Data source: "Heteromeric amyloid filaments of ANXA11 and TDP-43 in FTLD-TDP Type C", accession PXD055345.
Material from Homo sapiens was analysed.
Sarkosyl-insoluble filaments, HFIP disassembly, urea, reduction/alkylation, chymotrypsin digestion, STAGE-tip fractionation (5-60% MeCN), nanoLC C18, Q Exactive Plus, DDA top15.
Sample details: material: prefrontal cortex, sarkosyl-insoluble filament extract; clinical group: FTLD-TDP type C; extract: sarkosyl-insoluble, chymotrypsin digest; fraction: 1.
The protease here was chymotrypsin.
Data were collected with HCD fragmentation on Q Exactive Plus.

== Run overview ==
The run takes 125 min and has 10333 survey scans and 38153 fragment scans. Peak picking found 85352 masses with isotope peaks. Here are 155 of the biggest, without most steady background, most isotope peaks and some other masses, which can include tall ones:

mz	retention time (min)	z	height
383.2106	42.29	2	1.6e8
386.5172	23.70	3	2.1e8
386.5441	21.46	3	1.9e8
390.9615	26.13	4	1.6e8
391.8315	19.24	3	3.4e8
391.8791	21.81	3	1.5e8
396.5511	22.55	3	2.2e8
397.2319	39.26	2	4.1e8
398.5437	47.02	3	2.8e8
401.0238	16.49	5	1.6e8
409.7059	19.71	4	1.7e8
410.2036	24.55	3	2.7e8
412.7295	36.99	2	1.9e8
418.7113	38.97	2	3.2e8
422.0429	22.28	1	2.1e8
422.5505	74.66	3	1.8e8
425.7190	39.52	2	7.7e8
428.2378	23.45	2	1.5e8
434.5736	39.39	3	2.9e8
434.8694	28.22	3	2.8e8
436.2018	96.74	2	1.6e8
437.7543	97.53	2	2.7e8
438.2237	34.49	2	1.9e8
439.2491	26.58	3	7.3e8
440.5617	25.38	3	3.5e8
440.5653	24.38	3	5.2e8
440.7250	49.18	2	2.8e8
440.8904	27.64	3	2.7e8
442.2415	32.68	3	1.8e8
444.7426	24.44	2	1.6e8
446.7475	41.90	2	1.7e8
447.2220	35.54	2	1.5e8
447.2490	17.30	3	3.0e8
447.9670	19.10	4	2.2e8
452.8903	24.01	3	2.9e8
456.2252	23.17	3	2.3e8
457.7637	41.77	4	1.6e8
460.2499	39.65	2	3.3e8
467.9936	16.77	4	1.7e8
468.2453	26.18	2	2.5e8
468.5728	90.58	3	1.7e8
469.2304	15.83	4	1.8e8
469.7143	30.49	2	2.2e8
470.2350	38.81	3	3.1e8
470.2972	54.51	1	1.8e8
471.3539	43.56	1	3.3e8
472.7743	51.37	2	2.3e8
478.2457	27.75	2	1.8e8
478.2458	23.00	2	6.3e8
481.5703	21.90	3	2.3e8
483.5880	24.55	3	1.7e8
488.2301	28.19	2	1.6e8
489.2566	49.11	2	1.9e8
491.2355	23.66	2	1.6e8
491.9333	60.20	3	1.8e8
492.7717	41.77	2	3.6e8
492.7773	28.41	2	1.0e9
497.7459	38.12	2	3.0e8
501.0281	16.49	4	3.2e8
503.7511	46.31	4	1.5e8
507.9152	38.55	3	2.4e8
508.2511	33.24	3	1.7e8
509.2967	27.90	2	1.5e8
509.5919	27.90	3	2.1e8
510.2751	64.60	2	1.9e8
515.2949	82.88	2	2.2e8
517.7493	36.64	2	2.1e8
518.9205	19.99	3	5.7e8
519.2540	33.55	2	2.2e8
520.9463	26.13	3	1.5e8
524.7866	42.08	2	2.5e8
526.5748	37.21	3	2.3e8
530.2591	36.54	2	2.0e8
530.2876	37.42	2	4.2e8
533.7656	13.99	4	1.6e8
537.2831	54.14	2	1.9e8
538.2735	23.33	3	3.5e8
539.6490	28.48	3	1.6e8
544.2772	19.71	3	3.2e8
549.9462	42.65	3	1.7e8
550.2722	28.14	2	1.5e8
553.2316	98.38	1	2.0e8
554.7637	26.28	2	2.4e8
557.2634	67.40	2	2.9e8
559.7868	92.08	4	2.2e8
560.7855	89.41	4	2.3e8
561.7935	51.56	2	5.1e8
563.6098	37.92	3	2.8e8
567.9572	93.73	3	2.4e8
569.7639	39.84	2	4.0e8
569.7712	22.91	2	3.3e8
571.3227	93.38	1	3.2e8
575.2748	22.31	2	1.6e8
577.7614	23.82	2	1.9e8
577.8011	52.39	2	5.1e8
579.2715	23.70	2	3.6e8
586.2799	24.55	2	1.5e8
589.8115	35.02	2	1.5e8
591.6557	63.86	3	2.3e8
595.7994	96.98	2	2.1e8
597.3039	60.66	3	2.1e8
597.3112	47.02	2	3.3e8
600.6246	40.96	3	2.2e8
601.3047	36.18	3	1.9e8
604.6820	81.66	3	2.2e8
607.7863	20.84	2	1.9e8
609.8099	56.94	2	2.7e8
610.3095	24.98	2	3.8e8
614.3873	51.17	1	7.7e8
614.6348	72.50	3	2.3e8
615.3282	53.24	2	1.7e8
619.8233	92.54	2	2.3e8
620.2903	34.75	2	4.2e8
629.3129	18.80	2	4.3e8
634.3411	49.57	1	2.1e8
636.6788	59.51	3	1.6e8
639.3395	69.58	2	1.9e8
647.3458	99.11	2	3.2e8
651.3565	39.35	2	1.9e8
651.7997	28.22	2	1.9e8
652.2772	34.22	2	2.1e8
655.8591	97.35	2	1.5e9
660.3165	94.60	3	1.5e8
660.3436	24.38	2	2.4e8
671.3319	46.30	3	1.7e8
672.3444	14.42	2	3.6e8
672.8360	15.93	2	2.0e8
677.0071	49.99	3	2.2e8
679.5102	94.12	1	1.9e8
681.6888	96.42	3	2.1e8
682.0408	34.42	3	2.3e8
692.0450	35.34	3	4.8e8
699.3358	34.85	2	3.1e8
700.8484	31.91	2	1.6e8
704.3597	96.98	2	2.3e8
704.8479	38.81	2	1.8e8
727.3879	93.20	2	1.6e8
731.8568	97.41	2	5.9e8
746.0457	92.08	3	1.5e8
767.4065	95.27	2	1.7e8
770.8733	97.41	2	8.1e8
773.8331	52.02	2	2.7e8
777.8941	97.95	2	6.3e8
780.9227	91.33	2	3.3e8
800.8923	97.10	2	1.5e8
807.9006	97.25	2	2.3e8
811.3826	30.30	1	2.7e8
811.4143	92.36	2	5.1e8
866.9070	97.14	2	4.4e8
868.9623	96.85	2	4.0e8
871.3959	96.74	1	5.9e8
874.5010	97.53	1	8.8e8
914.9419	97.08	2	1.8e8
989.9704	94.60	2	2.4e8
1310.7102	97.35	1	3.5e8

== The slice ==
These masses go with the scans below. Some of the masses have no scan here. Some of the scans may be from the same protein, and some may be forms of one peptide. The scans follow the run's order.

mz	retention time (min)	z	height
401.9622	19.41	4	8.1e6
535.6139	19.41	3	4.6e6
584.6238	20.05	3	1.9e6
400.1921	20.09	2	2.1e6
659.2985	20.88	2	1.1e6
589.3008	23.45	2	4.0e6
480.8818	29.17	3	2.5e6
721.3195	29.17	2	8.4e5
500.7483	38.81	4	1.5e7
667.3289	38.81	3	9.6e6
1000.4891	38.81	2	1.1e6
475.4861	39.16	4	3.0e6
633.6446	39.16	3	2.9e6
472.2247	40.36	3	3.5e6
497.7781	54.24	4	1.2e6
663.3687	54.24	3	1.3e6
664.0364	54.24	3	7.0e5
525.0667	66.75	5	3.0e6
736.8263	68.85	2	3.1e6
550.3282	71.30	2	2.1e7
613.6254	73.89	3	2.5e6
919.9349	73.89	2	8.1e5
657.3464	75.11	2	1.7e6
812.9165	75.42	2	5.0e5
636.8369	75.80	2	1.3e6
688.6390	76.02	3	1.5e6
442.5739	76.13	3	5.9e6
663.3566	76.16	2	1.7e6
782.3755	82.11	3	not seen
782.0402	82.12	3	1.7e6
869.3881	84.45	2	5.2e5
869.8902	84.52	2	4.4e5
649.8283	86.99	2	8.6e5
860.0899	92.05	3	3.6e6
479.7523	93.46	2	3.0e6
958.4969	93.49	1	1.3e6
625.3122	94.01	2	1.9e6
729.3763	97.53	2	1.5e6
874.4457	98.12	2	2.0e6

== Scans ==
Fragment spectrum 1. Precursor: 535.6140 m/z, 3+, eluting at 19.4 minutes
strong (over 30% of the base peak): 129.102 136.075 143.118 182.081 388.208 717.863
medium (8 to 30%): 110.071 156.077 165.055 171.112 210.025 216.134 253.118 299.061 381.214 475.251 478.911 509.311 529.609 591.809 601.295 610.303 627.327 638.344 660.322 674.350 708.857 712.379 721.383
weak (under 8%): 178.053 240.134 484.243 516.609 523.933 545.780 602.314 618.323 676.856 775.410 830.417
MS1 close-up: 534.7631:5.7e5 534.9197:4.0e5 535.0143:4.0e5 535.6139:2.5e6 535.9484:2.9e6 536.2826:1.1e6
Assigned peaks: 182.081: y1+, 253.118: y2+, 381.214: y3+, 509.311: y4+, 638.344: y5+, 775.410: y6+, 388.208: y6++, 545.780: y9++, 610.303: y10++, 674.350: y11++, 717.863: y12++, 478.911: y12+++, 516.609: y13+++, 171.112: b2+, 602.314: b6+, 830.417: b8+, 484.243: b9++, 676.856: b12++, 712.379: b13++, 601.295: y10-H2O++, 708.857: y12-H2O++, 240.134: b3-H2O+, 143.118: a2+, 529.609: parent-H2O+++, 216.134: int(SK), 110.071: Imm-H, 136.075: Imm-Y
Peptide: GLSKESIDHEKKAY
Posterior probability: 0.99
Source protein: Ribosomal protein S6 kinase alpha-3 (RPS6KA3, P51812)

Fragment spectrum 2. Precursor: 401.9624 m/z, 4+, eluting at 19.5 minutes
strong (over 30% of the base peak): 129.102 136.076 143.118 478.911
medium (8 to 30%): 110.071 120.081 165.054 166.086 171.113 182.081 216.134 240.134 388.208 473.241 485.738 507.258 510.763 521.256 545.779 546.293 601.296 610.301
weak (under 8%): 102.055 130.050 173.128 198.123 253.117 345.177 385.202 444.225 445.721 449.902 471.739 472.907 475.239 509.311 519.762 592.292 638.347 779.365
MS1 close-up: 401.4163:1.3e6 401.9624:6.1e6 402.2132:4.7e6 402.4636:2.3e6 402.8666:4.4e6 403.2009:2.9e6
The same neutral mass as scan 1, at another charge and at about the same time. The peaks in common include that scan's y1+, y2+, y4+, y5+, y6++, y9++, y10++ and y12+++.
Assigned peaks: 182.081: y1+, 253.117: y2+, 509.311: y4+, 638.347: y5+, 388.208: y6++, 445.721: y7++, 545.779: y9++, 610.301: y10++, 449.902: y11+++, 478.911: y12+++, 171.113: b2+, 601.296: y10-H2O++, 240.134: b3-H2O+, 475.239: b9-H2O++, 143.118: a2+, 198.123: int(SK-H2O), 216.134: int(SK), 345.177: int(SKE), 102.055: Imm-E, 110.071: Imm-H, 136.076: Imm-Y
Peptide: GLSKESIDHEKKAY
Posterior probability: 0.99
Source protein: Ribosomal protein S6 kinase alpha-3 (RPS6KA3, P51812)

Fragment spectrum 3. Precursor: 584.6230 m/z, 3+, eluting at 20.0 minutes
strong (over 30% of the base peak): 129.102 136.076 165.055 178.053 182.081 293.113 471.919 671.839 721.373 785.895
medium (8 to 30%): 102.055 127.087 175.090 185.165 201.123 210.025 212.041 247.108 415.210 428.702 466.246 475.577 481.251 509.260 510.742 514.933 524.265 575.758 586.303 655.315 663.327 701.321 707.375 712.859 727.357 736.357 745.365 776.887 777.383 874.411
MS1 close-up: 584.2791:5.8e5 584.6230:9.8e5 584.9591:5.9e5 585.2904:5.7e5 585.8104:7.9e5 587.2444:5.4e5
Assigned peaks: 182.081: y1+, 701.321: b6+, 415.210: b7++, 671.839: b12++, 721.373: b13++, 785.895: b14++, 293.113: y2-H2O+, 663.327: b12-NH3++, 712.859: b13-NH3++, 776.887: b14-H2O++, 777.383: b14-NH3++, 102.055: Imm-E, 136.076: Imm-Y
Peptide: GKRDEDKDKVGNVEY
Posterior probability: 0.90
Source protein: Sodium/potassium-transporting ATPase subunit beta-1 (ATP1B1, P05026)

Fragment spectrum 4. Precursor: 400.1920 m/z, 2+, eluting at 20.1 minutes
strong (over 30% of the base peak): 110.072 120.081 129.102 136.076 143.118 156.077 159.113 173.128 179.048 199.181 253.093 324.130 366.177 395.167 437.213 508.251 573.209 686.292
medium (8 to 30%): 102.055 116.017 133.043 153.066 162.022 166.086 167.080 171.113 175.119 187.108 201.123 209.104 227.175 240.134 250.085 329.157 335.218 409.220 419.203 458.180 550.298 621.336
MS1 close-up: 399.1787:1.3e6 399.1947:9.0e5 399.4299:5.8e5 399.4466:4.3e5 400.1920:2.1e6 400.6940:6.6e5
Assigned peaks: 179.048: y1+, 250.085: y2+, 458.180: y4+, 573.209: y5+, 686.292: y6+, 227.175: b2+, 240.134: b4++, 550.298: b5+, 621.336: b6+, 199.181: a2+, 324.130: int(DHA), 366.177: int(LDH), 395.167: int(DHAA), 437.213: int(LDHA), 110.072: Imm-H, 133.043: Imm-C(cam)
Peptide: LLDHAAC[Carbamidomethyl]
Posterior probability: 0.30
Alternative assignments: IHEGC[Carbamidomethyl]AL (prob. 0.25); another sequence or form (prob. 0.45)
Different peptides fit this precursor.

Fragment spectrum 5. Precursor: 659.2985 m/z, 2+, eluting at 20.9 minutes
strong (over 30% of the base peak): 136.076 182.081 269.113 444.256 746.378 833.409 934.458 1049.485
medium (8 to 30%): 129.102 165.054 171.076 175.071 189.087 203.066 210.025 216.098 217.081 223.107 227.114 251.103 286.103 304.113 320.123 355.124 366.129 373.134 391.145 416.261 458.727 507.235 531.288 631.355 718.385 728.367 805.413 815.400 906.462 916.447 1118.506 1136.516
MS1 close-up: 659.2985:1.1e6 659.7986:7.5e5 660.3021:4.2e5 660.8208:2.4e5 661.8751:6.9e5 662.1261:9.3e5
Assigned peaks: 182.081: y1+, 269.113: y2+, 444.256: b4+, 531.288: b5+, 746.378: b7+, 833.409: b8+, 934.458: b9+, 1049.485: b10+, 1136.516: b11+, 251.103: y2-H2O+, 366.129: y3-H2O+, 227.114: b2-NH3+, 728.367: b7-H2O+, 815.400: b8-H2O+, 916.447: b9-H2O+, 458.727: b9-H2O++, 1118.506: b11-H2O+, 416.261: a4+, 718.385: a7+, 805.413: a8+, 906.462: a9+, 171.076: int(ST-H2O), 175.071: int(SS), 189.087: int(ST), 203.066: int(DS), 216.098: int(SQ), 217.081: int(TD), 286.103: int(STD-H2O), 304.113: int(STD), 391.145: int(SSTD), 136.076: Imm-Y
Peptide: SRSISQSSTDSY
Posterior probability: 0.99
Source protein: S-adenosylhomocysteine hydrolase-like protein 1 (AHCYL1, O43865) (or a close relative)

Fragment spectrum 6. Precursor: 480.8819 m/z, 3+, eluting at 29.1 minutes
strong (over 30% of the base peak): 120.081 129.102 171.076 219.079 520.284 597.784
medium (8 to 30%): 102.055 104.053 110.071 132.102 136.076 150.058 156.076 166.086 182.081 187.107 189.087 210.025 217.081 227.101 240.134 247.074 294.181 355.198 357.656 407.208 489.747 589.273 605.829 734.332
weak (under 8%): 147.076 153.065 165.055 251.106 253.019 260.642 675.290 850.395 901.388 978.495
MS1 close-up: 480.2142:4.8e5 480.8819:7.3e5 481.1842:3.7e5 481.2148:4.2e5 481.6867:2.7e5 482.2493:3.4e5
Assigned peaks: 166.086: y1+, 294.181: y2+, 260.642: y4++, 850.395: y7+, 978.495: y8+, 489.747: y8++, 597.784: y10++, 247.074: b2+, 589.273: y10-NH3++, 219.079: a2+, 355.198: int(PEK), 102.055: Imm-E, 104.053: Imm-M, 120.081: Imm-F
Peptide: DMSEKENSPEKF
Posterior probability: 0.99
Source protein: SWI/SNF-related matrix-associated actin-dependent regulator of chromatin subfamily B member 1 (SMARCB1, Q12824)

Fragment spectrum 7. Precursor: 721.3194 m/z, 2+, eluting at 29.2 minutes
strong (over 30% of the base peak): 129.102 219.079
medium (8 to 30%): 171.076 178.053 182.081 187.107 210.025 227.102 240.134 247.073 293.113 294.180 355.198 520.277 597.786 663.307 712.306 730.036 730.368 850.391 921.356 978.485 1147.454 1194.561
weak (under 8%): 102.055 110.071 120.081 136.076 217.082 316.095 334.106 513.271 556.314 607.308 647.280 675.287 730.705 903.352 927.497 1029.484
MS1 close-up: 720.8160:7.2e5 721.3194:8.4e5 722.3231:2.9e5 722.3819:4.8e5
Assigned peaks: 294.180: y2+, 520.277: y4+, 607.308: y5+, 850.391: y7+, 978.485: y8+, 1194.561: y10+, 597.786: y10++, 663.307: y11++, 247.073: b2+, 334.106: b3+, 921.356: b8+, 1147.454: b10+, 316.095: b3-H2O+, 903.352: b8-H2O+, 219.079: a2+, 712.306: parent-NH3++, 355.198: int(PEK), 102.055: Imm-E, 120.081: Imm-F
Peptide: DMSEKENSPEKF isolated at M+1
Posterior probability: 0.99
Source protein: SWI/SNF-related matrix-associated actin-dependent regulator of chromatin subfamily B member 1 (SMARCB1, Q12824)

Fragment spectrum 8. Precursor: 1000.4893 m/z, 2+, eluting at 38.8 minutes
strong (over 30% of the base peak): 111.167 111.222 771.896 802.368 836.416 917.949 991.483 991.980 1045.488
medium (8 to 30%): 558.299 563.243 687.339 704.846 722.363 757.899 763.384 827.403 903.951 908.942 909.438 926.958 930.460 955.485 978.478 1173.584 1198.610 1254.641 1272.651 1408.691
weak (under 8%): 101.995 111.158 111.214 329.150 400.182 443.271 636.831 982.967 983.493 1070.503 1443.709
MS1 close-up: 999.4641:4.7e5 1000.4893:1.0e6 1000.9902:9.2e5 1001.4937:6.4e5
Assigned peaks: 329.150: y2+, 955.485: y8+, 1198.610: y10+, 443.271: b4+, 558.299: b5+, 687.339: b6+, 802.368: b7+, 930.460: b8+, 1045.488: b9+, 1173.584: b10+, 1272.651: b11+, 636.831: b11++, 1443.709: b13+, 722.363: b13++, 771.896: b14++, 836.416: b15++, 917.949: b16++, 1254.641: b11-H2O+, 763.384: b14-NH3++, 908.942: b16-H2O++, 909.438: b16-NH3++, 991.483: parent-H2O++, 991.980: parent-NH3++, 400.182: int(GNVE)
Peptide: TGKRDEDKDKVGNVEYF
Posterior probability: 0.99
Source protein: Sodium/potassium-transporting ATPase subunit beta-1 (ATP1B1, P05026)

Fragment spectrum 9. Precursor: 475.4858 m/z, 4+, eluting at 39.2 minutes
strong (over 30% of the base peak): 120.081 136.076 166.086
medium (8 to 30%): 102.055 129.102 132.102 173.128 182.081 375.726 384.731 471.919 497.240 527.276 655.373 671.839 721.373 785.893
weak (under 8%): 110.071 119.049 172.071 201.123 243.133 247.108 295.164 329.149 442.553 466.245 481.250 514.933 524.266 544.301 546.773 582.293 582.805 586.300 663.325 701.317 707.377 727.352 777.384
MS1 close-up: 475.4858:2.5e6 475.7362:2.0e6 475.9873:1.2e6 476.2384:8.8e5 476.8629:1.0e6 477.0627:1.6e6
Relative to scan 8, this peptide measures about 101.05 Da lighter. The peaks in common include scan 8's y2+. Shifted by that mass, divided by the ion's charge: that scan's b6+ to 586.300 (b5+ here), b7+ to 701.317 (b6+ here), b13++ to 671.839 (b12++ here), b14++ to 721.373 (b13++ here), b15++ to 785.893 (b14++ here).
Assigned peaks: 166.086: y1+, 329.149: y2+, 586.300: b5+, 701.317: b6+, 671.839: b12++, 721.373: b13++, 481.250: b13+++, 785.893: b14++, 524.266: b14+++, 663.325: b12-NH3++, 777.384: b14-NH3++, 172.071: int(GN), 102.055: Imm-E, 120.081: Imm-F, 136.076: Imm-Y
Peptide: GKRDEDKDKVGNVEYF
Posterior probability: 0.90
Source protein: Sodium/potassium-transporting ATPase subunit beta-1 (ATP1B1, P05026)

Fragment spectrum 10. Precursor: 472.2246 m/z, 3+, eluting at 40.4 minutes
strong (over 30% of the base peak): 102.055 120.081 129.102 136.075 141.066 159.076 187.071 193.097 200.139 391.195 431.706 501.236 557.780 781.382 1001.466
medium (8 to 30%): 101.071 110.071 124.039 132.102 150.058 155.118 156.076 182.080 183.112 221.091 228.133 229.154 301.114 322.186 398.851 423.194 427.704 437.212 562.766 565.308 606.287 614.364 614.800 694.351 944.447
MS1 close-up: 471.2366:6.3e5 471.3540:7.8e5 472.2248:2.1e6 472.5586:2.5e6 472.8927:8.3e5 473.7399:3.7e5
Assigned peaks: 322.186: y2+, 437.212: y3+, 565.308: y4+, 694.351: y5+, 781.382: y6+, 391.195: y6++, 944.447: y7+, 1001.466: y8+, 501.236: y8++, 557.780: y9++, 614.800: y10++, 187.071: b2+, 301.114: b3+, 606.287: y10-NH3++, 159.076: a2+, 193.097: int(GY-CO), 200.139: int(NI-CO), 221.091: int(GY), 228.133: int(NI), 102.055: Imm-E, 120.081: Imm-F, 136.075: Imm-Y
Peptide: GENIGYSEKDRF
Posterior probability: 0.99
Source protein: Sodium/potassium-transporting ATPase subunit beta-1 (ATP1B1, P05026)

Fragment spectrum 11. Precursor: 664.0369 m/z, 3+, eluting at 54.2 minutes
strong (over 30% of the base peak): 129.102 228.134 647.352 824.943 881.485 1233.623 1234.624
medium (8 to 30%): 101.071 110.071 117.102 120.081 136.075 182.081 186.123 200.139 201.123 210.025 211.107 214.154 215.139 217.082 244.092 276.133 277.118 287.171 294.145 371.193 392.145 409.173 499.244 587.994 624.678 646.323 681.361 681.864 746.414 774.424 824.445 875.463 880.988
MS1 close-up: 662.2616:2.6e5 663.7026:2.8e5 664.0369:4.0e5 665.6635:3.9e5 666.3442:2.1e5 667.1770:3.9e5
Assigned peaks: 647.352: y6+, 746.414: y7+, 875.463: y8+, 1233.623: y11+, 681.361: y12++, 824.445: y15++, 880.988: y16++, 228.134: b2+, 211.107: b2-NH3+, 200.139: a2+, 287.171: int(TGK), 101.071: Imm-Q, 120.081: Imm-F, 681.864: y12++ iso1, 824.943: y15++ iso1, 881.485: y16++ iso1, 1234.624: y11+ iso1
Peptide: VQITGKKPNFEVGSSRQL isolated at M+2
Posterior probability: 0.90
Source protein: Anamorsin (CIAPIN1, Q6FI81)

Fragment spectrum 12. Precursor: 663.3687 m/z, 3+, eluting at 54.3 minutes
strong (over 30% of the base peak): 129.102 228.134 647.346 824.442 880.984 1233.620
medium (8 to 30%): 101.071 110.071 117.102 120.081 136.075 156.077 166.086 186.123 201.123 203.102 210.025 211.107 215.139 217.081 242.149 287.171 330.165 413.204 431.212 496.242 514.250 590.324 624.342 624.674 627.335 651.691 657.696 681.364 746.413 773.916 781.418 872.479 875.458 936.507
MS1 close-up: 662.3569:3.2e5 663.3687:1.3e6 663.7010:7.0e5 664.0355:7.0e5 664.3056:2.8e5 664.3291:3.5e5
Assigned peaks: 590.324: y5+, 647.346: y6+, 746.413: y7+, 875.458: y8+, 1233.620: y11+, 681.364: y12++, 773.916: y14++, 824.442: y15++, 880.984: y16++, 228.134: b2+, 242.149: y2-H2O+, 872.479: y16-NH3++, 936.507: y17-NH3++, 211.107: b2-NH3+, 657.696: parent-NH3+++, 186.123: int(GK), 215.139: int(IT), 287.171: int(TGK), 101.071: Imm-Q, 120.081: Imm-F
Peptide: VQITGKKPNFEVGSSRQL
Posterior probability: 0.99
Source protein: Anamorsin (CIAPIN1, Q6FI81)

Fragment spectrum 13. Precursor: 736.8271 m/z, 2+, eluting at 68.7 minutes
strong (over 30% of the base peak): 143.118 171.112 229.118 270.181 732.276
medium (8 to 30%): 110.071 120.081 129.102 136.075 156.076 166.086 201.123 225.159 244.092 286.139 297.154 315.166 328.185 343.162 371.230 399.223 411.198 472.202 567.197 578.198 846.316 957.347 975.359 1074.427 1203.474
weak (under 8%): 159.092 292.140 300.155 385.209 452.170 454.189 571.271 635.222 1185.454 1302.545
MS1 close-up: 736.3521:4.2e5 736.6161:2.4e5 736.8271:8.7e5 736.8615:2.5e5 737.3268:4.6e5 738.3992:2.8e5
Assigned peaks: 166.086: y1+, 578.198: y4+, 635.222: y5+, 732.276: y6+, 846.316: y7+, 975.359: y8+, 1074.427: y9+, 1203.474: y10+, 1302.545: y11+, 171.112: b2+, 270.181: b3+, 399.223: b4+, 957.347: y8-H2O+, 1185.454: y10-H2O+, 143.118: a2+, 371.230: a4+, 201.123: int(VE-CO), 229.118: int(VE), 244.092: int(EN), 292.140: int(PGH), 328.185: int(VEV), 343.162: int(VEN), 452.170: int(PGHC[Carbamidomethyl]), 472.202: int(EVEN), 567.197: int(PGHC[Carbamidomethyl]D), 110.071: Imm-H, 120.081: Imm-F
Peptide: GIVEVENPGHC[Carbamidomethyl]DF
Posterior probability: 0.99
Source protein: Septin-4 (SEPTIN4, O43236)

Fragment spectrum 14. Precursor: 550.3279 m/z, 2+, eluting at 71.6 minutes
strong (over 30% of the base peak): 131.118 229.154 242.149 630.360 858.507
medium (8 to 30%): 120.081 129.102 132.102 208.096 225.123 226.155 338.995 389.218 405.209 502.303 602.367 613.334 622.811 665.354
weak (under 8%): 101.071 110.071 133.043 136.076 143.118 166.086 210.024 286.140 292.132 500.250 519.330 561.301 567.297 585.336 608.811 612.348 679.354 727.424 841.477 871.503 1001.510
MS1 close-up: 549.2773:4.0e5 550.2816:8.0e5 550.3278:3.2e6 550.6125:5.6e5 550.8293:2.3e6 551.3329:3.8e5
Assigned peaks: 132.102: y1+, 229.154: y2+, 858.507: y7+, 242.149: b2+, 630.360: b5+, 871.503: b7+, 841.477: y7-NH3+, 225.123: b2-NH3+, 612.348: b5-H2O+, 613.334: b5-NH3+, 602.367: a5+, 226.155: int(PK), 389.218: int(PKY), 405.209: int(YLQ), 502.303: int(PKYL), 101.071: Imm-Q, 136.076: Imm-Y
Peptide: LQPKYLQPL
Posterior probability: 0.99
Source protein: Sodium/potassium-transporting ATPase subunit beta-1 (ATP1B1, P05026)

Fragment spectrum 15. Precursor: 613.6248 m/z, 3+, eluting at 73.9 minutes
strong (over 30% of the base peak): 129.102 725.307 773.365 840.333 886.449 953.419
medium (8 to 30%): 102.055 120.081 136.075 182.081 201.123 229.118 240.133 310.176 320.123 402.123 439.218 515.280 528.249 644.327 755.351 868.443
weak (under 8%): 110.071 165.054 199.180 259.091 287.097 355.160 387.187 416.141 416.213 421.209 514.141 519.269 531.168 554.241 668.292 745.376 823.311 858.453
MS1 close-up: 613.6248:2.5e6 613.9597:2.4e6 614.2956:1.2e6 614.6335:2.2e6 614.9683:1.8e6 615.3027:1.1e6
Assigned peaks: 182.081: y1+, 310.176: y2+, 439.218: y3+, 554.241: y4+, 668.292: y5+, 725.307: y6+, 840.333: y7+, 953.419: y8+, 416.213: b4+, 515.280: b5+, 644.327: b6+, 773.365: b7+, 387.187: b7++, 886.449: b8+, 421.209: y3-H2O+, 823.311: y7-NH3+, 755.351: b7-H2O+, 868.443: b8-H2O+, 745.376: a7+, 858.453: a8+, 201.123: int(EV-CO), 229.118: int(EV), 259.091: int(EE), 287.097: int(DGN), 402.123: int(DGND), 416.141: int(GNDE), 102.055: Imm-E, 136.075: Imm-Y
Peptide: KASEVEEILDGNDEKY
Posterior probability: 0.99
Source protein: SWI/SNF-related matrix-associated actin-dependent regulator of chromatin subfamily B member 1 (SMARCB1, Q12824)

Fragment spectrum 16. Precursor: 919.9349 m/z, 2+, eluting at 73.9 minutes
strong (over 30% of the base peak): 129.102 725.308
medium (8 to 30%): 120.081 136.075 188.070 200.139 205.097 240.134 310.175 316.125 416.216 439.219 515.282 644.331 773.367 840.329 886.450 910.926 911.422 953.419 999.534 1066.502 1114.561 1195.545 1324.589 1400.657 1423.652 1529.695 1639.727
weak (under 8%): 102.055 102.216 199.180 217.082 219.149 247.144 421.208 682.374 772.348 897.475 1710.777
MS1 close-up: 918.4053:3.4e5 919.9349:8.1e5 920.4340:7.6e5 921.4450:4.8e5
The same neutral mass as scan 15, in a different charge state and at about the same time. Recurring here: scan 15's b5+, b7+, b8+, y2+, y3+, y6+, y7+ and y8+.
Assigned peaks: 310.175: y2+, 439.219: y3+, 725.308: y6+, 840.329: y7+, 953.419: y8+, 1066.502: y9+, 1195.545: y10+, 1324.589: y11+, 1423.652: y12+, 1639.727: y14+, 1710.777: y15+, 200.139: b2+, 416.216: b4+, 515.282: b5+, 773.367: b7+, 886.450: b8+, 999.534: b9+, 1114.561: b10+, 1400.657: b13+, 1529.695: b14+, 421.208: y3-H2O+, 910.926: parent-H2O++, 911.422: parent-NH3++, 217.082: int(SE), 102.055: Imm-E, 136.075: Imm-Y
Peptide: KASEVEEILDGNDEKY
Posterior probability: 0.99
Source protein: SWI/SNF-related matrix-associated actin-dependent regulator of chromatin subfamily B member 1 (SMARCB1, Q12824)

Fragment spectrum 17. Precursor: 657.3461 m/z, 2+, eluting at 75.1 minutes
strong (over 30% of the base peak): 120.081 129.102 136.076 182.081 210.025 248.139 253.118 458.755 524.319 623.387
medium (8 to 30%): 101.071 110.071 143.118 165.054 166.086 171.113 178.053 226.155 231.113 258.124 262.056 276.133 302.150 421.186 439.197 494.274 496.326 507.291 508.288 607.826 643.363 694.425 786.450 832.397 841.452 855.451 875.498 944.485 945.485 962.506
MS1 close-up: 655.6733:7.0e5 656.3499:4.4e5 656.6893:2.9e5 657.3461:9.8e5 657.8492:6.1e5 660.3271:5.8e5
Assigned peaks: 182.081: y1+, 253.118: y2+, 875.498: y8+, 276.133: b2+, 439.197: b3+, 962.506: b8+, 258.124: b2-H2O+, 421.186: b3-H2O+, 832.397: b7-NH3+, 945.485: b8-NH3+, 101.071: a1+, 248.139: a2+, 143.118: int(VA-CO), 171.113: int(VA), 226.155: int(PK), 524.319: int(PKANI), 623.387: int(PKANIV), 120.081: Imm-F, 136.076: Imm-Y
Peptide: QFYPKANIVAY
Posterior probability: 0.98
Source protein: SUMO-activating enzyme subunit 2 (UBA2, Q9UBT2)

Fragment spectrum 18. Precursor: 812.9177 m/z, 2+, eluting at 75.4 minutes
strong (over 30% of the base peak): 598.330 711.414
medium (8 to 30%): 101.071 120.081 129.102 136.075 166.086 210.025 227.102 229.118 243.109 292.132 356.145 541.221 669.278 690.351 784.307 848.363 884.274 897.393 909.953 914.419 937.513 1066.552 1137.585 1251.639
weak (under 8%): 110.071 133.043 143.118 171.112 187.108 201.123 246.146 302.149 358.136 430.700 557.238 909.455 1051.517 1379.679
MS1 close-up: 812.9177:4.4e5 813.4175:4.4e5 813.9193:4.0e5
Assigned peaks: 246.146: y2+, 914.419: y8+, 598.330: b5+, 711.414: b6+, 937.513: b8+, 1066.552: b9+, 1137.585: b10+, 1251.639: b11+, 1379.679: b12+, 690.351: b12++, 229.118: y2-NH3+, 897.393: y8-NH3+, 227.102: int(PE), 243.109: int(NQ), 356.145: int(PEE), 541.221: int(PEEAN), 101.071: Imm-Q
Peptide: RINVDIPEEANQNL
Posterior probability: 0.99
Source protein: Leucine-rich repeat-containing protein 40 (LRRC40, Q9H9A6)

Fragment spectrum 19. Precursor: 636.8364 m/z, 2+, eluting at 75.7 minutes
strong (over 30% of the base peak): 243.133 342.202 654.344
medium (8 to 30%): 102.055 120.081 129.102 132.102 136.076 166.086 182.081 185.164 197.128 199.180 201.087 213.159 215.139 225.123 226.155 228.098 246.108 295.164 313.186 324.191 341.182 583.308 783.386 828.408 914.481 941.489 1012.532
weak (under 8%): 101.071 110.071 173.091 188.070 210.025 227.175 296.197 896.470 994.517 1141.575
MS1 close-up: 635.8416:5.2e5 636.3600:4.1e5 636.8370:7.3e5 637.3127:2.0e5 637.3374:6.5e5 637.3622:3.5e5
Assigned peaks: 132.102: y1+, 914.481: y8+, 246.108: b3+, 828.408: b8+, 941.489: b9+, 1012.532: b10+, 1141.575: b11+, 243.133: y2-H2O+, 896.470: y8-H2O+, 228.098: b3-H2O+, 341.182: b4-H2O+, 994.517: b10-H2O+, 583.308: int(PKDEL), 654.344: int(PKDELA), 102.055: Imm-E
Peptide: SGTLPKDELAEL
Posterior probability: 0.99
Source protein: Dedicator of cytokinesis protein 5 (DOCK5, Q9H7D0)

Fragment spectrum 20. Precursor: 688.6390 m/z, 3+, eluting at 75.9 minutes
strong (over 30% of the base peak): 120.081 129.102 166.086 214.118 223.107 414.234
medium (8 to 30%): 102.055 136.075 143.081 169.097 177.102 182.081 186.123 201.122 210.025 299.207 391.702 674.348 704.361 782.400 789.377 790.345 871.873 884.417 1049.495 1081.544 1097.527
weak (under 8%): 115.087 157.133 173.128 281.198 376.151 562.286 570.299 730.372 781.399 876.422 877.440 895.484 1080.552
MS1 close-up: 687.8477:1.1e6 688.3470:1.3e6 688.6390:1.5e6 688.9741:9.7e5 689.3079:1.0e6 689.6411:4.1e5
Assigned peaks: 166.086: y1+, 223.107: y2+, 186.123: b2+, 299.207: b3+, 414.234: b4+, 674.348: b6+, 789.377: b7+, 790.345: b14++, 871.873: b15++, 169.097: b2-NH3+, 281.198: b3-H2O+, 376.151: int(DPY), 102.055: Imm-E, 120.081: Imm-F, 136.075: Imm-Y
Peptide: GKLDPYDSSEDDKEYVGF
Posterior probability: 0.99
Source protein: Septin-4 (SEPTIN4, O43236)

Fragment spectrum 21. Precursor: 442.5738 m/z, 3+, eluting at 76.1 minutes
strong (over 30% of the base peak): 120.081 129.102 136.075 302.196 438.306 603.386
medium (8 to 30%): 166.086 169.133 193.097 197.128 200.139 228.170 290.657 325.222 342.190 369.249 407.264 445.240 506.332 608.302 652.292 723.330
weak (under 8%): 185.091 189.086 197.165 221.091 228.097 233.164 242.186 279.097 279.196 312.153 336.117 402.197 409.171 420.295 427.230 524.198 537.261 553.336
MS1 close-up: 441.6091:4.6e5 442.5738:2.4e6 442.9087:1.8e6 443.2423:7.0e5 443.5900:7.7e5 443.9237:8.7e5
Assigned peaks: 166.086: y1+, 407.264: y3+, 506.332: y4+, 603.386: y5+, 302.196: y5++, 200.139: b2+, 445.240: b5+, 608.302: b6+, 723.330: b7+, 427.230: b5-H2O+, 169.133: int(PV-CO), 189.086: int(ST), 193.097: int(GY-CO), 197.128: int(PV), 221.091: int(GY), 228.170: int(VK), 242.186: int(KL), 279.097: int(YD), 312.153: int(DPV), 325.222: int(PVK), 336.117: int(GYD), 409.171: int(STGY), 438.306: int(PVKL), 120.081: Imm-F, 136.075: Imm-Y
Peptide: AKSTGYDPVKLF
Posterior probability: 0.99
Source protein: SUMO-activating enzyme subunit 2 (UBA2, Q9UBT2)

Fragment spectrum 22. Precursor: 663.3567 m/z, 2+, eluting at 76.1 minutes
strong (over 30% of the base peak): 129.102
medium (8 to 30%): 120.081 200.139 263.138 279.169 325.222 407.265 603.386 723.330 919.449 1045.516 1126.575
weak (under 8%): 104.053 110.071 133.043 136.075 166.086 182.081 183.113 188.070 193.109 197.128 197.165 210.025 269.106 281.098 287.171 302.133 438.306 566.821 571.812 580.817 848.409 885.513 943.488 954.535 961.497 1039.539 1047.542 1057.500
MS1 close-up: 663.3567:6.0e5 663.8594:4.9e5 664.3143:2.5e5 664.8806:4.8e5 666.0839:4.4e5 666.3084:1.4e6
Same neutral mass as scan 21, at another charge and at about the same time. The peaks in common include scan 21's b2+, b7+, y1+, y3+ and y5+.
Assigned peaks: 166.086: y1+, 279.169: y2+, 407.265: y3+, 603.386: y5+, 1039.539: y9+, 1126.575: y10+, 200.139: b2+, 287.171: b3+, 723.330: b7+, 919.449: b9+, 1047.542: b10+, 580.817: b11++, 183.113: b2-NH3+, 571.812: b11-H2O++, 325.222: int(PVK), 438.306: int(PVKL), 120.081: Imm-F, 136.075: Imm-Y
Peptide: AKSTGYDPVKLF
Posterior probability: 0.99
Source protein: SUMO-activating enzyme subunit 2 (UBA2, Q9UBT2)

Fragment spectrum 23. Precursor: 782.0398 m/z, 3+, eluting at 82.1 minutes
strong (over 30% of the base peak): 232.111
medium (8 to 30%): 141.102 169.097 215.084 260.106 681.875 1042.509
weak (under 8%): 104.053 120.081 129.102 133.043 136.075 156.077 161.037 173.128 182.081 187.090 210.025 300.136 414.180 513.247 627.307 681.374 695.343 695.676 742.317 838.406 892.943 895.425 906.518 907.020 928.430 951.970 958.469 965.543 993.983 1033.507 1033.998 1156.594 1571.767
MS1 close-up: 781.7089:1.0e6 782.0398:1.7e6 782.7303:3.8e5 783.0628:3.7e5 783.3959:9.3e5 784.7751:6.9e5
Assigned peaks: 182.081: y1+, 1156.594: y9+, 1571.767: y13+, 892.943: y15++, 958.469: y16++, 993.983: y17++, 1042.509: y18++, 695.343: y18+++, 260.106: b2+, 1033.507: y18-H2O++, 1033.998: y18-NH3++, 133.043: a1+, 232.111: a2+, 141.102: int(PA-CO), 169.097: int(PA), 300.136: int(PAM), 414.180: int(PAMN), 513.247: int(PAMNV), 104.053: Imm-M, 120.081: Imm-F, 136.075: Imm-Y, 695.676: y18+++ iso1
Peptide: C[Carbamidomethyl]VPAMNVNDSVTKQKFDNLY isolated at M+1
Posterior probability: 0.90
Source protein: S-adenosylhomocysteine hydrolase-like protein 1 (AHCYL1, O43865) (or a close relative)

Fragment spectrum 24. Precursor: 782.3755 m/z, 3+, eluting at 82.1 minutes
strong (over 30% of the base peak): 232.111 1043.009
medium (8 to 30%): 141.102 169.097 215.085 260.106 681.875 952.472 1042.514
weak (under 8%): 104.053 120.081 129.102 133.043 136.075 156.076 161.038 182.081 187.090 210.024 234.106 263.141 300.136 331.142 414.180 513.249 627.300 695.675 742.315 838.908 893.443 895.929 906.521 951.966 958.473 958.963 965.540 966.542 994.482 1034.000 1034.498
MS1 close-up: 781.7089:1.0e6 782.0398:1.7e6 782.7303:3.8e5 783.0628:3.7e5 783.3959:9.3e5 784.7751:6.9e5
Assigned peaks: 182.081: y1+, 958.473: y16++, 1042.514: y18++, 260.106: b2+, 1034.000: y18-NH3++, 958.963: b17-H2O++, 133.043: a1+, 232.111: a2+, 141.102: int(PA-CO), 169.097: int(PA), 300.136: int(PAM), 414.180: int(PAMN), 513.249: int(PAMNV), 104.053: Imm-M, 120.081: Imm-F, 136.075: Imm-Y, 1034.498: y18-NH3++ iso1, 1043.009: y18++ iso1
Peptide: C[Carbamidomethyl]VPAMNVNDSVTKQKFDNLY isolated at M+2
Posterior probability: 0.20
Alternative assignments: C[Carbamidomethyl]VPAMNVNDSVTKQKFDN[Deamidated]LY isolated at M+1 (prob. 0.10); C[Carbamidomethyl]VPAMNVN[Deamidated]DSVTKQKFDNLY isolated at M+1 (prob. 0.10); C[Carbamidomethyl]VPAMN[Deamidated]VNDSVTKQKFDNLY isolated at M+1 (prob. 0.10); another sequence or form (prob. 0.50)
Either deamidation, or the instrument picked a heavier isotope.
Source protein: S-adenosylhomocysteine hydrolase-like protein 1 (AHCYL1, O43865) (or a close relative), if the peptide is right

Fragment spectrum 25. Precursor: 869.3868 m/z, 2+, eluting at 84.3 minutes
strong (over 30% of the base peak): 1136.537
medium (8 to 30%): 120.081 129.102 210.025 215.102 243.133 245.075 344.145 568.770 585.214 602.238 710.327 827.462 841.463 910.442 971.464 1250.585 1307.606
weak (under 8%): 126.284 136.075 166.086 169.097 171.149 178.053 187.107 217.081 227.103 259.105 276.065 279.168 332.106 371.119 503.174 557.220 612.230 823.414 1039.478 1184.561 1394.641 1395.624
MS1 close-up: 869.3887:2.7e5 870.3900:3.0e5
Assigned peaks: 166.086: y1+, 710.327: y5+, 823.414: y6+, 910.442: y7+, 1039.478: y8+, 1136.537: y9+, 568.770: y9++, 1250.585: y10+, 1307.606: y11+, 1394.641: y12+, 215.102: b2+, 344.145: b3+, 602.238: b6+, 1184.561: b11+, 585.214: b6-NH3+, 187.107: a2+, 217.081: int(ES), 227.103: int(PE), 245.075: int(DE), 259.105: int(SGN), 276.065: int(C[Carbamidomethyl]D), 332.106: int(DES), 120.081: Imm-F
Peptide: VDESGNPESIRIC[Carbamidomethyl]DF
Posterior probability: 0.99
Source protein: Ribosomal protein S6 kinase alpha-3 (RPS6KA3, P51812)

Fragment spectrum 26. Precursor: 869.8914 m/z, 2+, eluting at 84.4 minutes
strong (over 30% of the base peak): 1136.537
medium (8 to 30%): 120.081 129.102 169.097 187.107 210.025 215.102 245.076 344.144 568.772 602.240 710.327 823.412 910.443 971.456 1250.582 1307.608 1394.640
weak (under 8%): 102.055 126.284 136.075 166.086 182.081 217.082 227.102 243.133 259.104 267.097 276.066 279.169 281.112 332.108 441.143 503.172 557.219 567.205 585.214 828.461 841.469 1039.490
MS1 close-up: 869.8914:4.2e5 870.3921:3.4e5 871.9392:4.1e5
Assigned peaks: 166.086: y1+, 281.112: y2+, 441.143: y3+, 710.327: y5+, 823.412: y6+, 910.443: y7+, 1039.490: y8+, 1136.537: y9+, 568.772: y9++, 1250.582: y10+, 1307.608: y11+, 1394.640: y12+, 215.102: b2+, 344.144: b3+, 602.240: b6+, 585.214: b6-NH3+, 187.107: a2+, 217.082: int(ES), 227.102: int(PE), 245.076: int(DE), 259.104: int(SGN), 276.066: int(C[Carbamidomethyl]D), 332.108: int(DES), 102.055: Imm-E, 120.081: Imm-F
Peptide: VDESGNPESIRIC[Carbamidomethyl]DF isolated at M+1
Posterior probability: 0.99
Source protein: Ribosomal protein S6 kinase alpha-3 (RPS6KA3, P51812)

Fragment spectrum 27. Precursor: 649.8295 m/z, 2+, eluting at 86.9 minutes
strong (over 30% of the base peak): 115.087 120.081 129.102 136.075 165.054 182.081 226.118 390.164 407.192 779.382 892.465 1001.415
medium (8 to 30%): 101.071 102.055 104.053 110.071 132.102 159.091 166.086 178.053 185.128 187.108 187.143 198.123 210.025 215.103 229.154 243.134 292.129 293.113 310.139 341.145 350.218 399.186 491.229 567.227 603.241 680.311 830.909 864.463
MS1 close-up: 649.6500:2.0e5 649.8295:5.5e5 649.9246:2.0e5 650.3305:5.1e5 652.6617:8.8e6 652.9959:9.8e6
Assigned peaks: 182.081: y1+, 310.139: y2+, 407.192: y3+, 350.218: b3+, 779.382: b6+, 892.465: b7+, 292.129: y2-H2O+, 293.113: y2-NH3+, 390.164: y3-NH3+, 198.123: int(PQ-CO), 226.118: int(PQ), 567.227: int(HWDQ), 101.071: Imm-Q, 110.071: Imm-H, 136.075: Imm-Y, 159.091: Imm-W
Peptide: IVHWDQLPQY
Posterior probability: 0.99
Source protein: Ribosomal protein S6 kinase alpha-3 (RPS6KA3, P51812)

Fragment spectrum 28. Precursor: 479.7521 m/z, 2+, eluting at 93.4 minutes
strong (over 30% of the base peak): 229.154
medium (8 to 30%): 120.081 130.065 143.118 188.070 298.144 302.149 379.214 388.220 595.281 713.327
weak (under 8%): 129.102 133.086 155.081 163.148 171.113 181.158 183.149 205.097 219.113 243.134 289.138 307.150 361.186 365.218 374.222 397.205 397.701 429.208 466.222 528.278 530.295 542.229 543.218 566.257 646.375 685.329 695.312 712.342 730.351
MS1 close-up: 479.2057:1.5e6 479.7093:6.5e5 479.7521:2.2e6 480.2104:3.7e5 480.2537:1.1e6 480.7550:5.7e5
Assigned peaks: 229.154: y2+, 530.295: y5+, 171.113: b2+, 429.208: b5+, 730.351: b8+, 566.257: b7-NH3+, 712.342: b8-H2O+, 713.327: b8-NH3+, 143.118: a2+, 155.081: int(PG), 205.097: int(GF), 302.149: int(PGF), 120.081: Imm-F
Peptide: GLGNSPGFPL
Posterior probability: 0.90
Source protein: Sodium/potassium-transporting ATPase subunit beta-1 (ATP1B1, P05026)

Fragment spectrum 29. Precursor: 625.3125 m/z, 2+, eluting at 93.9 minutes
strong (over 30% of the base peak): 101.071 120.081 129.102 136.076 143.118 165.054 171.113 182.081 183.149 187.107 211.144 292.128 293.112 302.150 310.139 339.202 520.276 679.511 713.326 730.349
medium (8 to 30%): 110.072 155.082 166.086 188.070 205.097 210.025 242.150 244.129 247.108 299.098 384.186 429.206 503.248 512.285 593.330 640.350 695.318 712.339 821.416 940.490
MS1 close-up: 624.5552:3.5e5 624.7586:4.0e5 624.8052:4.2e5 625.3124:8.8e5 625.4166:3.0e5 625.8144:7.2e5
Against scan 28, this peptide measures about 291.12 Da heavier. Recurring here: scan 28's b2+, b5+ and b8+. Moved by the same mass: scan 28's y2+ to 520.276 (y4+ here), y5+ to 821.416 (y7+ here).
Assigned peaks: 182.081: y1+, 310.139: y2+, 520.276: y4+, 821.416: y7+, 171.113: b2+, 429.206: b5+, 730.349: b8+, 940.490: b10+, 292.128: y2-H2O+, 293.112: y2-NH3+, 503.248: y4-NH3+, 712.339: b8-H2O+, 713.326: b8-NH3+, 143.118: a2+, 155.082: int(PG), 183.149: int(PL-CO), 205.097: int(GF), 211.144: int(PL), 242.150: int(LQ), 302.150: int(PGF), 339.202: int(PLQ), 512.285: int(PGFPL), 101.071: Imm-Q, 120.081: Imm-F, 136.076: Imm-Y
Peptide: GLGNSPGFPLQY
Posterior probability: 0.90
Source protein: Sodium/potassium-transporting ATPase subunit beta-1 (ATP1B1, P05026)

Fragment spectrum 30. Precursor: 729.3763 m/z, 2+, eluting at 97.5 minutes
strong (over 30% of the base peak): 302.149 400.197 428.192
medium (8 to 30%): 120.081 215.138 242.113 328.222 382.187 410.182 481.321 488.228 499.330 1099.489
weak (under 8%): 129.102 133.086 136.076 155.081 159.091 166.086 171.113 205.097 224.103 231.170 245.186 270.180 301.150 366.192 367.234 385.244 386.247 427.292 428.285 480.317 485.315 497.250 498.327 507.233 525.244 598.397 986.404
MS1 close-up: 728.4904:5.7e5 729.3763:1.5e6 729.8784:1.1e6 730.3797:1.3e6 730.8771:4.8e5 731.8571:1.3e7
Assigned peaks: nothing assigned
Peptide: no reliable match

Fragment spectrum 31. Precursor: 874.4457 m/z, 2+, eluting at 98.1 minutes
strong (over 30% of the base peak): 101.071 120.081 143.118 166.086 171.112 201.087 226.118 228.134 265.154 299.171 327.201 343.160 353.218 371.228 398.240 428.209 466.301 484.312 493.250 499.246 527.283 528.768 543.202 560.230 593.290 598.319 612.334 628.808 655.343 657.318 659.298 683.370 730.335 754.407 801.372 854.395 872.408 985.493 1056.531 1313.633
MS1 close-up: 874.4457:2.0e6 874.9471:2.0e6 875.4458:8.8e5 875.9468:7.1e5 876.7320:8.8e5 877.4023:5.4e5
Assigned peaks: 166.086: y1+, 265.154: y2+, 560.230: b5+, 659.298: b6+, 730.335: b7+, 801.372: b8+, 872.408: b9+, 985.493: b10+, 1056.531: b11+, 1313.633: b14+, 543.202: b5-NH3+, 854.395: b9-H2O+, 228.134: int(AGV), 299.171: int(AGVA), 327.201: int(AAAL), 343.160: int(NEV), 101.071: Imm-Q, 120.081: Imm-F
Peptide: STQNEVAAALAEAGVAVF
Posterior probability: 0.99
Source protein: S-adenosylhomocysteine hydrolase-like protein 1 (AHCYL1, O43865)

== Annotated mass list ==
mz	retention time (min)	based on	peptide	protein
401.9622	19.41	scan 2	GLSKESIDHEKKAY	RPS6KA3
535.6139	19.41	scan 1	GLSKESIDHEKKAY	RPS6KA3
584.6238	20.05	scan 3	GKRDEDKDKVGNVEY	ATP1B1
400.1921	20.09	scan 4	LLDHAAC[Carbamidomethyl] (only a guess)	-
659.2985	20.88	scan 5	SRSISQSSTDSY	AHCYL1 (or a close relative)
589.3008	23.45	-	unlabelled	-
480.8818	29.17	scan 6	DMSEKENSPEKF	SMARCB1
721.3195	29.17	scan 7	DMSEKENSPEKF isolated at M+1	SMARCB1
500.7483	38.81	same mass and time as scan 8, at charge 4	TGKRDEDKDKVGNVEYF	ATP1B1
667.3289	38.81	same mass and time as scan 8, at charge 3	TGKRDEDKDKVGNVEYF	ATP1B1
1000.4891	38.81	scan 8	TGKRDEDKDKVGNVEYF	ATP1B1
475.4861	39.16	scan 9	GKRDEDKDKVGNVEYF	ATP1B1
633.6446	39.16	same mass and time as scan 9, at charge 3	GKRDEDKDKVGNVEYF	ATP1B1
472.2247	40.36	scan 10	GENIGYSEKDRF	ATP1B1
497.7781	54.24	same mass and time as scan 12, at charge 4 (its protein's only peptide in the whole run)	VQITGKKPNFEVGSSRQL	CIAPIN1 (rests on one peptide)
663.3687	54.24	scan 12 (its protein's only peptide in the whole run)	VQITGKKPNFEVGSSRQL	CIAPIN1 (rests on one peptide)
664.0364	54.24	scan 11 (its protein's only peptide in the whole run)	VQITGKKPNFEVGSSRQL isolated at M+2	CIAPIN1 (rests on one peptide)
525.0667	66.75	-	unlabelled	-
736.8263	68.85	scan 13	GIVEVENPGHC[Carbamidomethyl]DF	SEPTIN4
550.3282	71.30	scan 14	LQPKYLQPL	ATP1B1
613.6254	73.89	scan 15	KASEVEEILDGNDEKY	SMARCB1
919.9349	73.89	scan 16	KASEVEEILDGNDEKY	SMARCB1
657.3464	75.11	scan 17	QFYPKANIVAY	UBA2
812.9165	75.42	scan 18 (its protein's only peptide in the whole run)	RINVDIPEEANQNL	LRRC40 (rests on one peptide)
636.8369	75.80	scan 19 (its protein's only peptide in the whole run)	SGTLPKDELAEL	DOCK5 (rests on one peptide)
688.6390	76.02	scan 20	GKLDPYDSSEDDKEYVGF	SEPTIN4
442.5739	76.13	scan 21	AKSTGYDPVKLF	UBA2
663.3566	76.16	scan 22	AKSTGYDPVKLF	UBA2
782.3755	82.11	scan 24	C[Carbamidomethyl]VPAMNVNDSVTKQKFDNLY isolated at M+2 (only a guess)	AHCYL1 (or a close relative), if the peptide is right
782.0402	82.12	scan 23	C[Carbamidomethyl]VPAMNVNDSVTKQKFDNLY isolated at M+1	AHCYL1 (or a close relative)
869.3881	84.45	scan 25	VDESGNPESIRIC[Carbamidomethyl]DF	RPS6KA3
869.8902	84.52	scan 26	VDESGNPESIRIC[Carbamidomethyl]DF isolated at M+1	RPS6KA3
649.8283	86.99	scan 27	IVHWDQLPQY	RPS6KA3
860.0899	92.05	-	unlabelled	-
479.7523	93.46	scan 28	GLGNSPGFPL	ATP1B1
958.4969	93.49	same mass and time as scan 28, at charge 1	GLGNSPGFPL	ATP1B1
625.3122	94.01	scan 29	GLGNSPGFPLQY	ATP1B1
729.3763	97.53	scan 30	unlabelled	-
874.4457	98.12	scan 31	STQNEVAAALAEAGVAVF	AHCYL1

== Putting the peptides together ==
- Scans 1, 2, 25, 26 and 27: 3 peptides of Ribosomal protein S6 kinase alpha-3 (RPS6KA3, P51812). These scans cover residues 213-226, 548-562 and 679-688 of its 740 residues.
- Scans 3, 8, 9, 10, 14, 28 and 29: 7 peptides of Sodium/potassium-transporting ATPase subunit beta-1 (ATP1B1, P05026). These scans cover residues 214-242, 250-258 and 280-291 of its 303 residues.
- Scans 5, 23 and 31: 3 peptides of S-adenosylhomocysteine hydrolase-like protein 1 (AHCYL1, O43865). These scans cover residues 64-75, 181-198 and 272-291 of its 530 residues. 2 of the peptides could also come from a close relative. Scan 24 may belong here too.
- Scans 6, 7, 15 and 16: 2 peptides of SWI/SNF-related matrix-associated actin-dependent regulator of chromatin subfamily B member 1 (SMARCB1, Q12824). These scans cover residues 92-107 and 282-293 of its 385 residues.
- Scans 13 and 20: 2 peptides of Septin-4 (SEPTIN4, O43236). These scans cover residues 110-127 and 368-380 of its 478 residues.
- Scans 17, 21 and 22: 2 peptides of SUMO-activating enzyme subunit 2 (UBA2, Q9UBT2). These scans cover residues 82-92 and 244-255 of its 640 residues.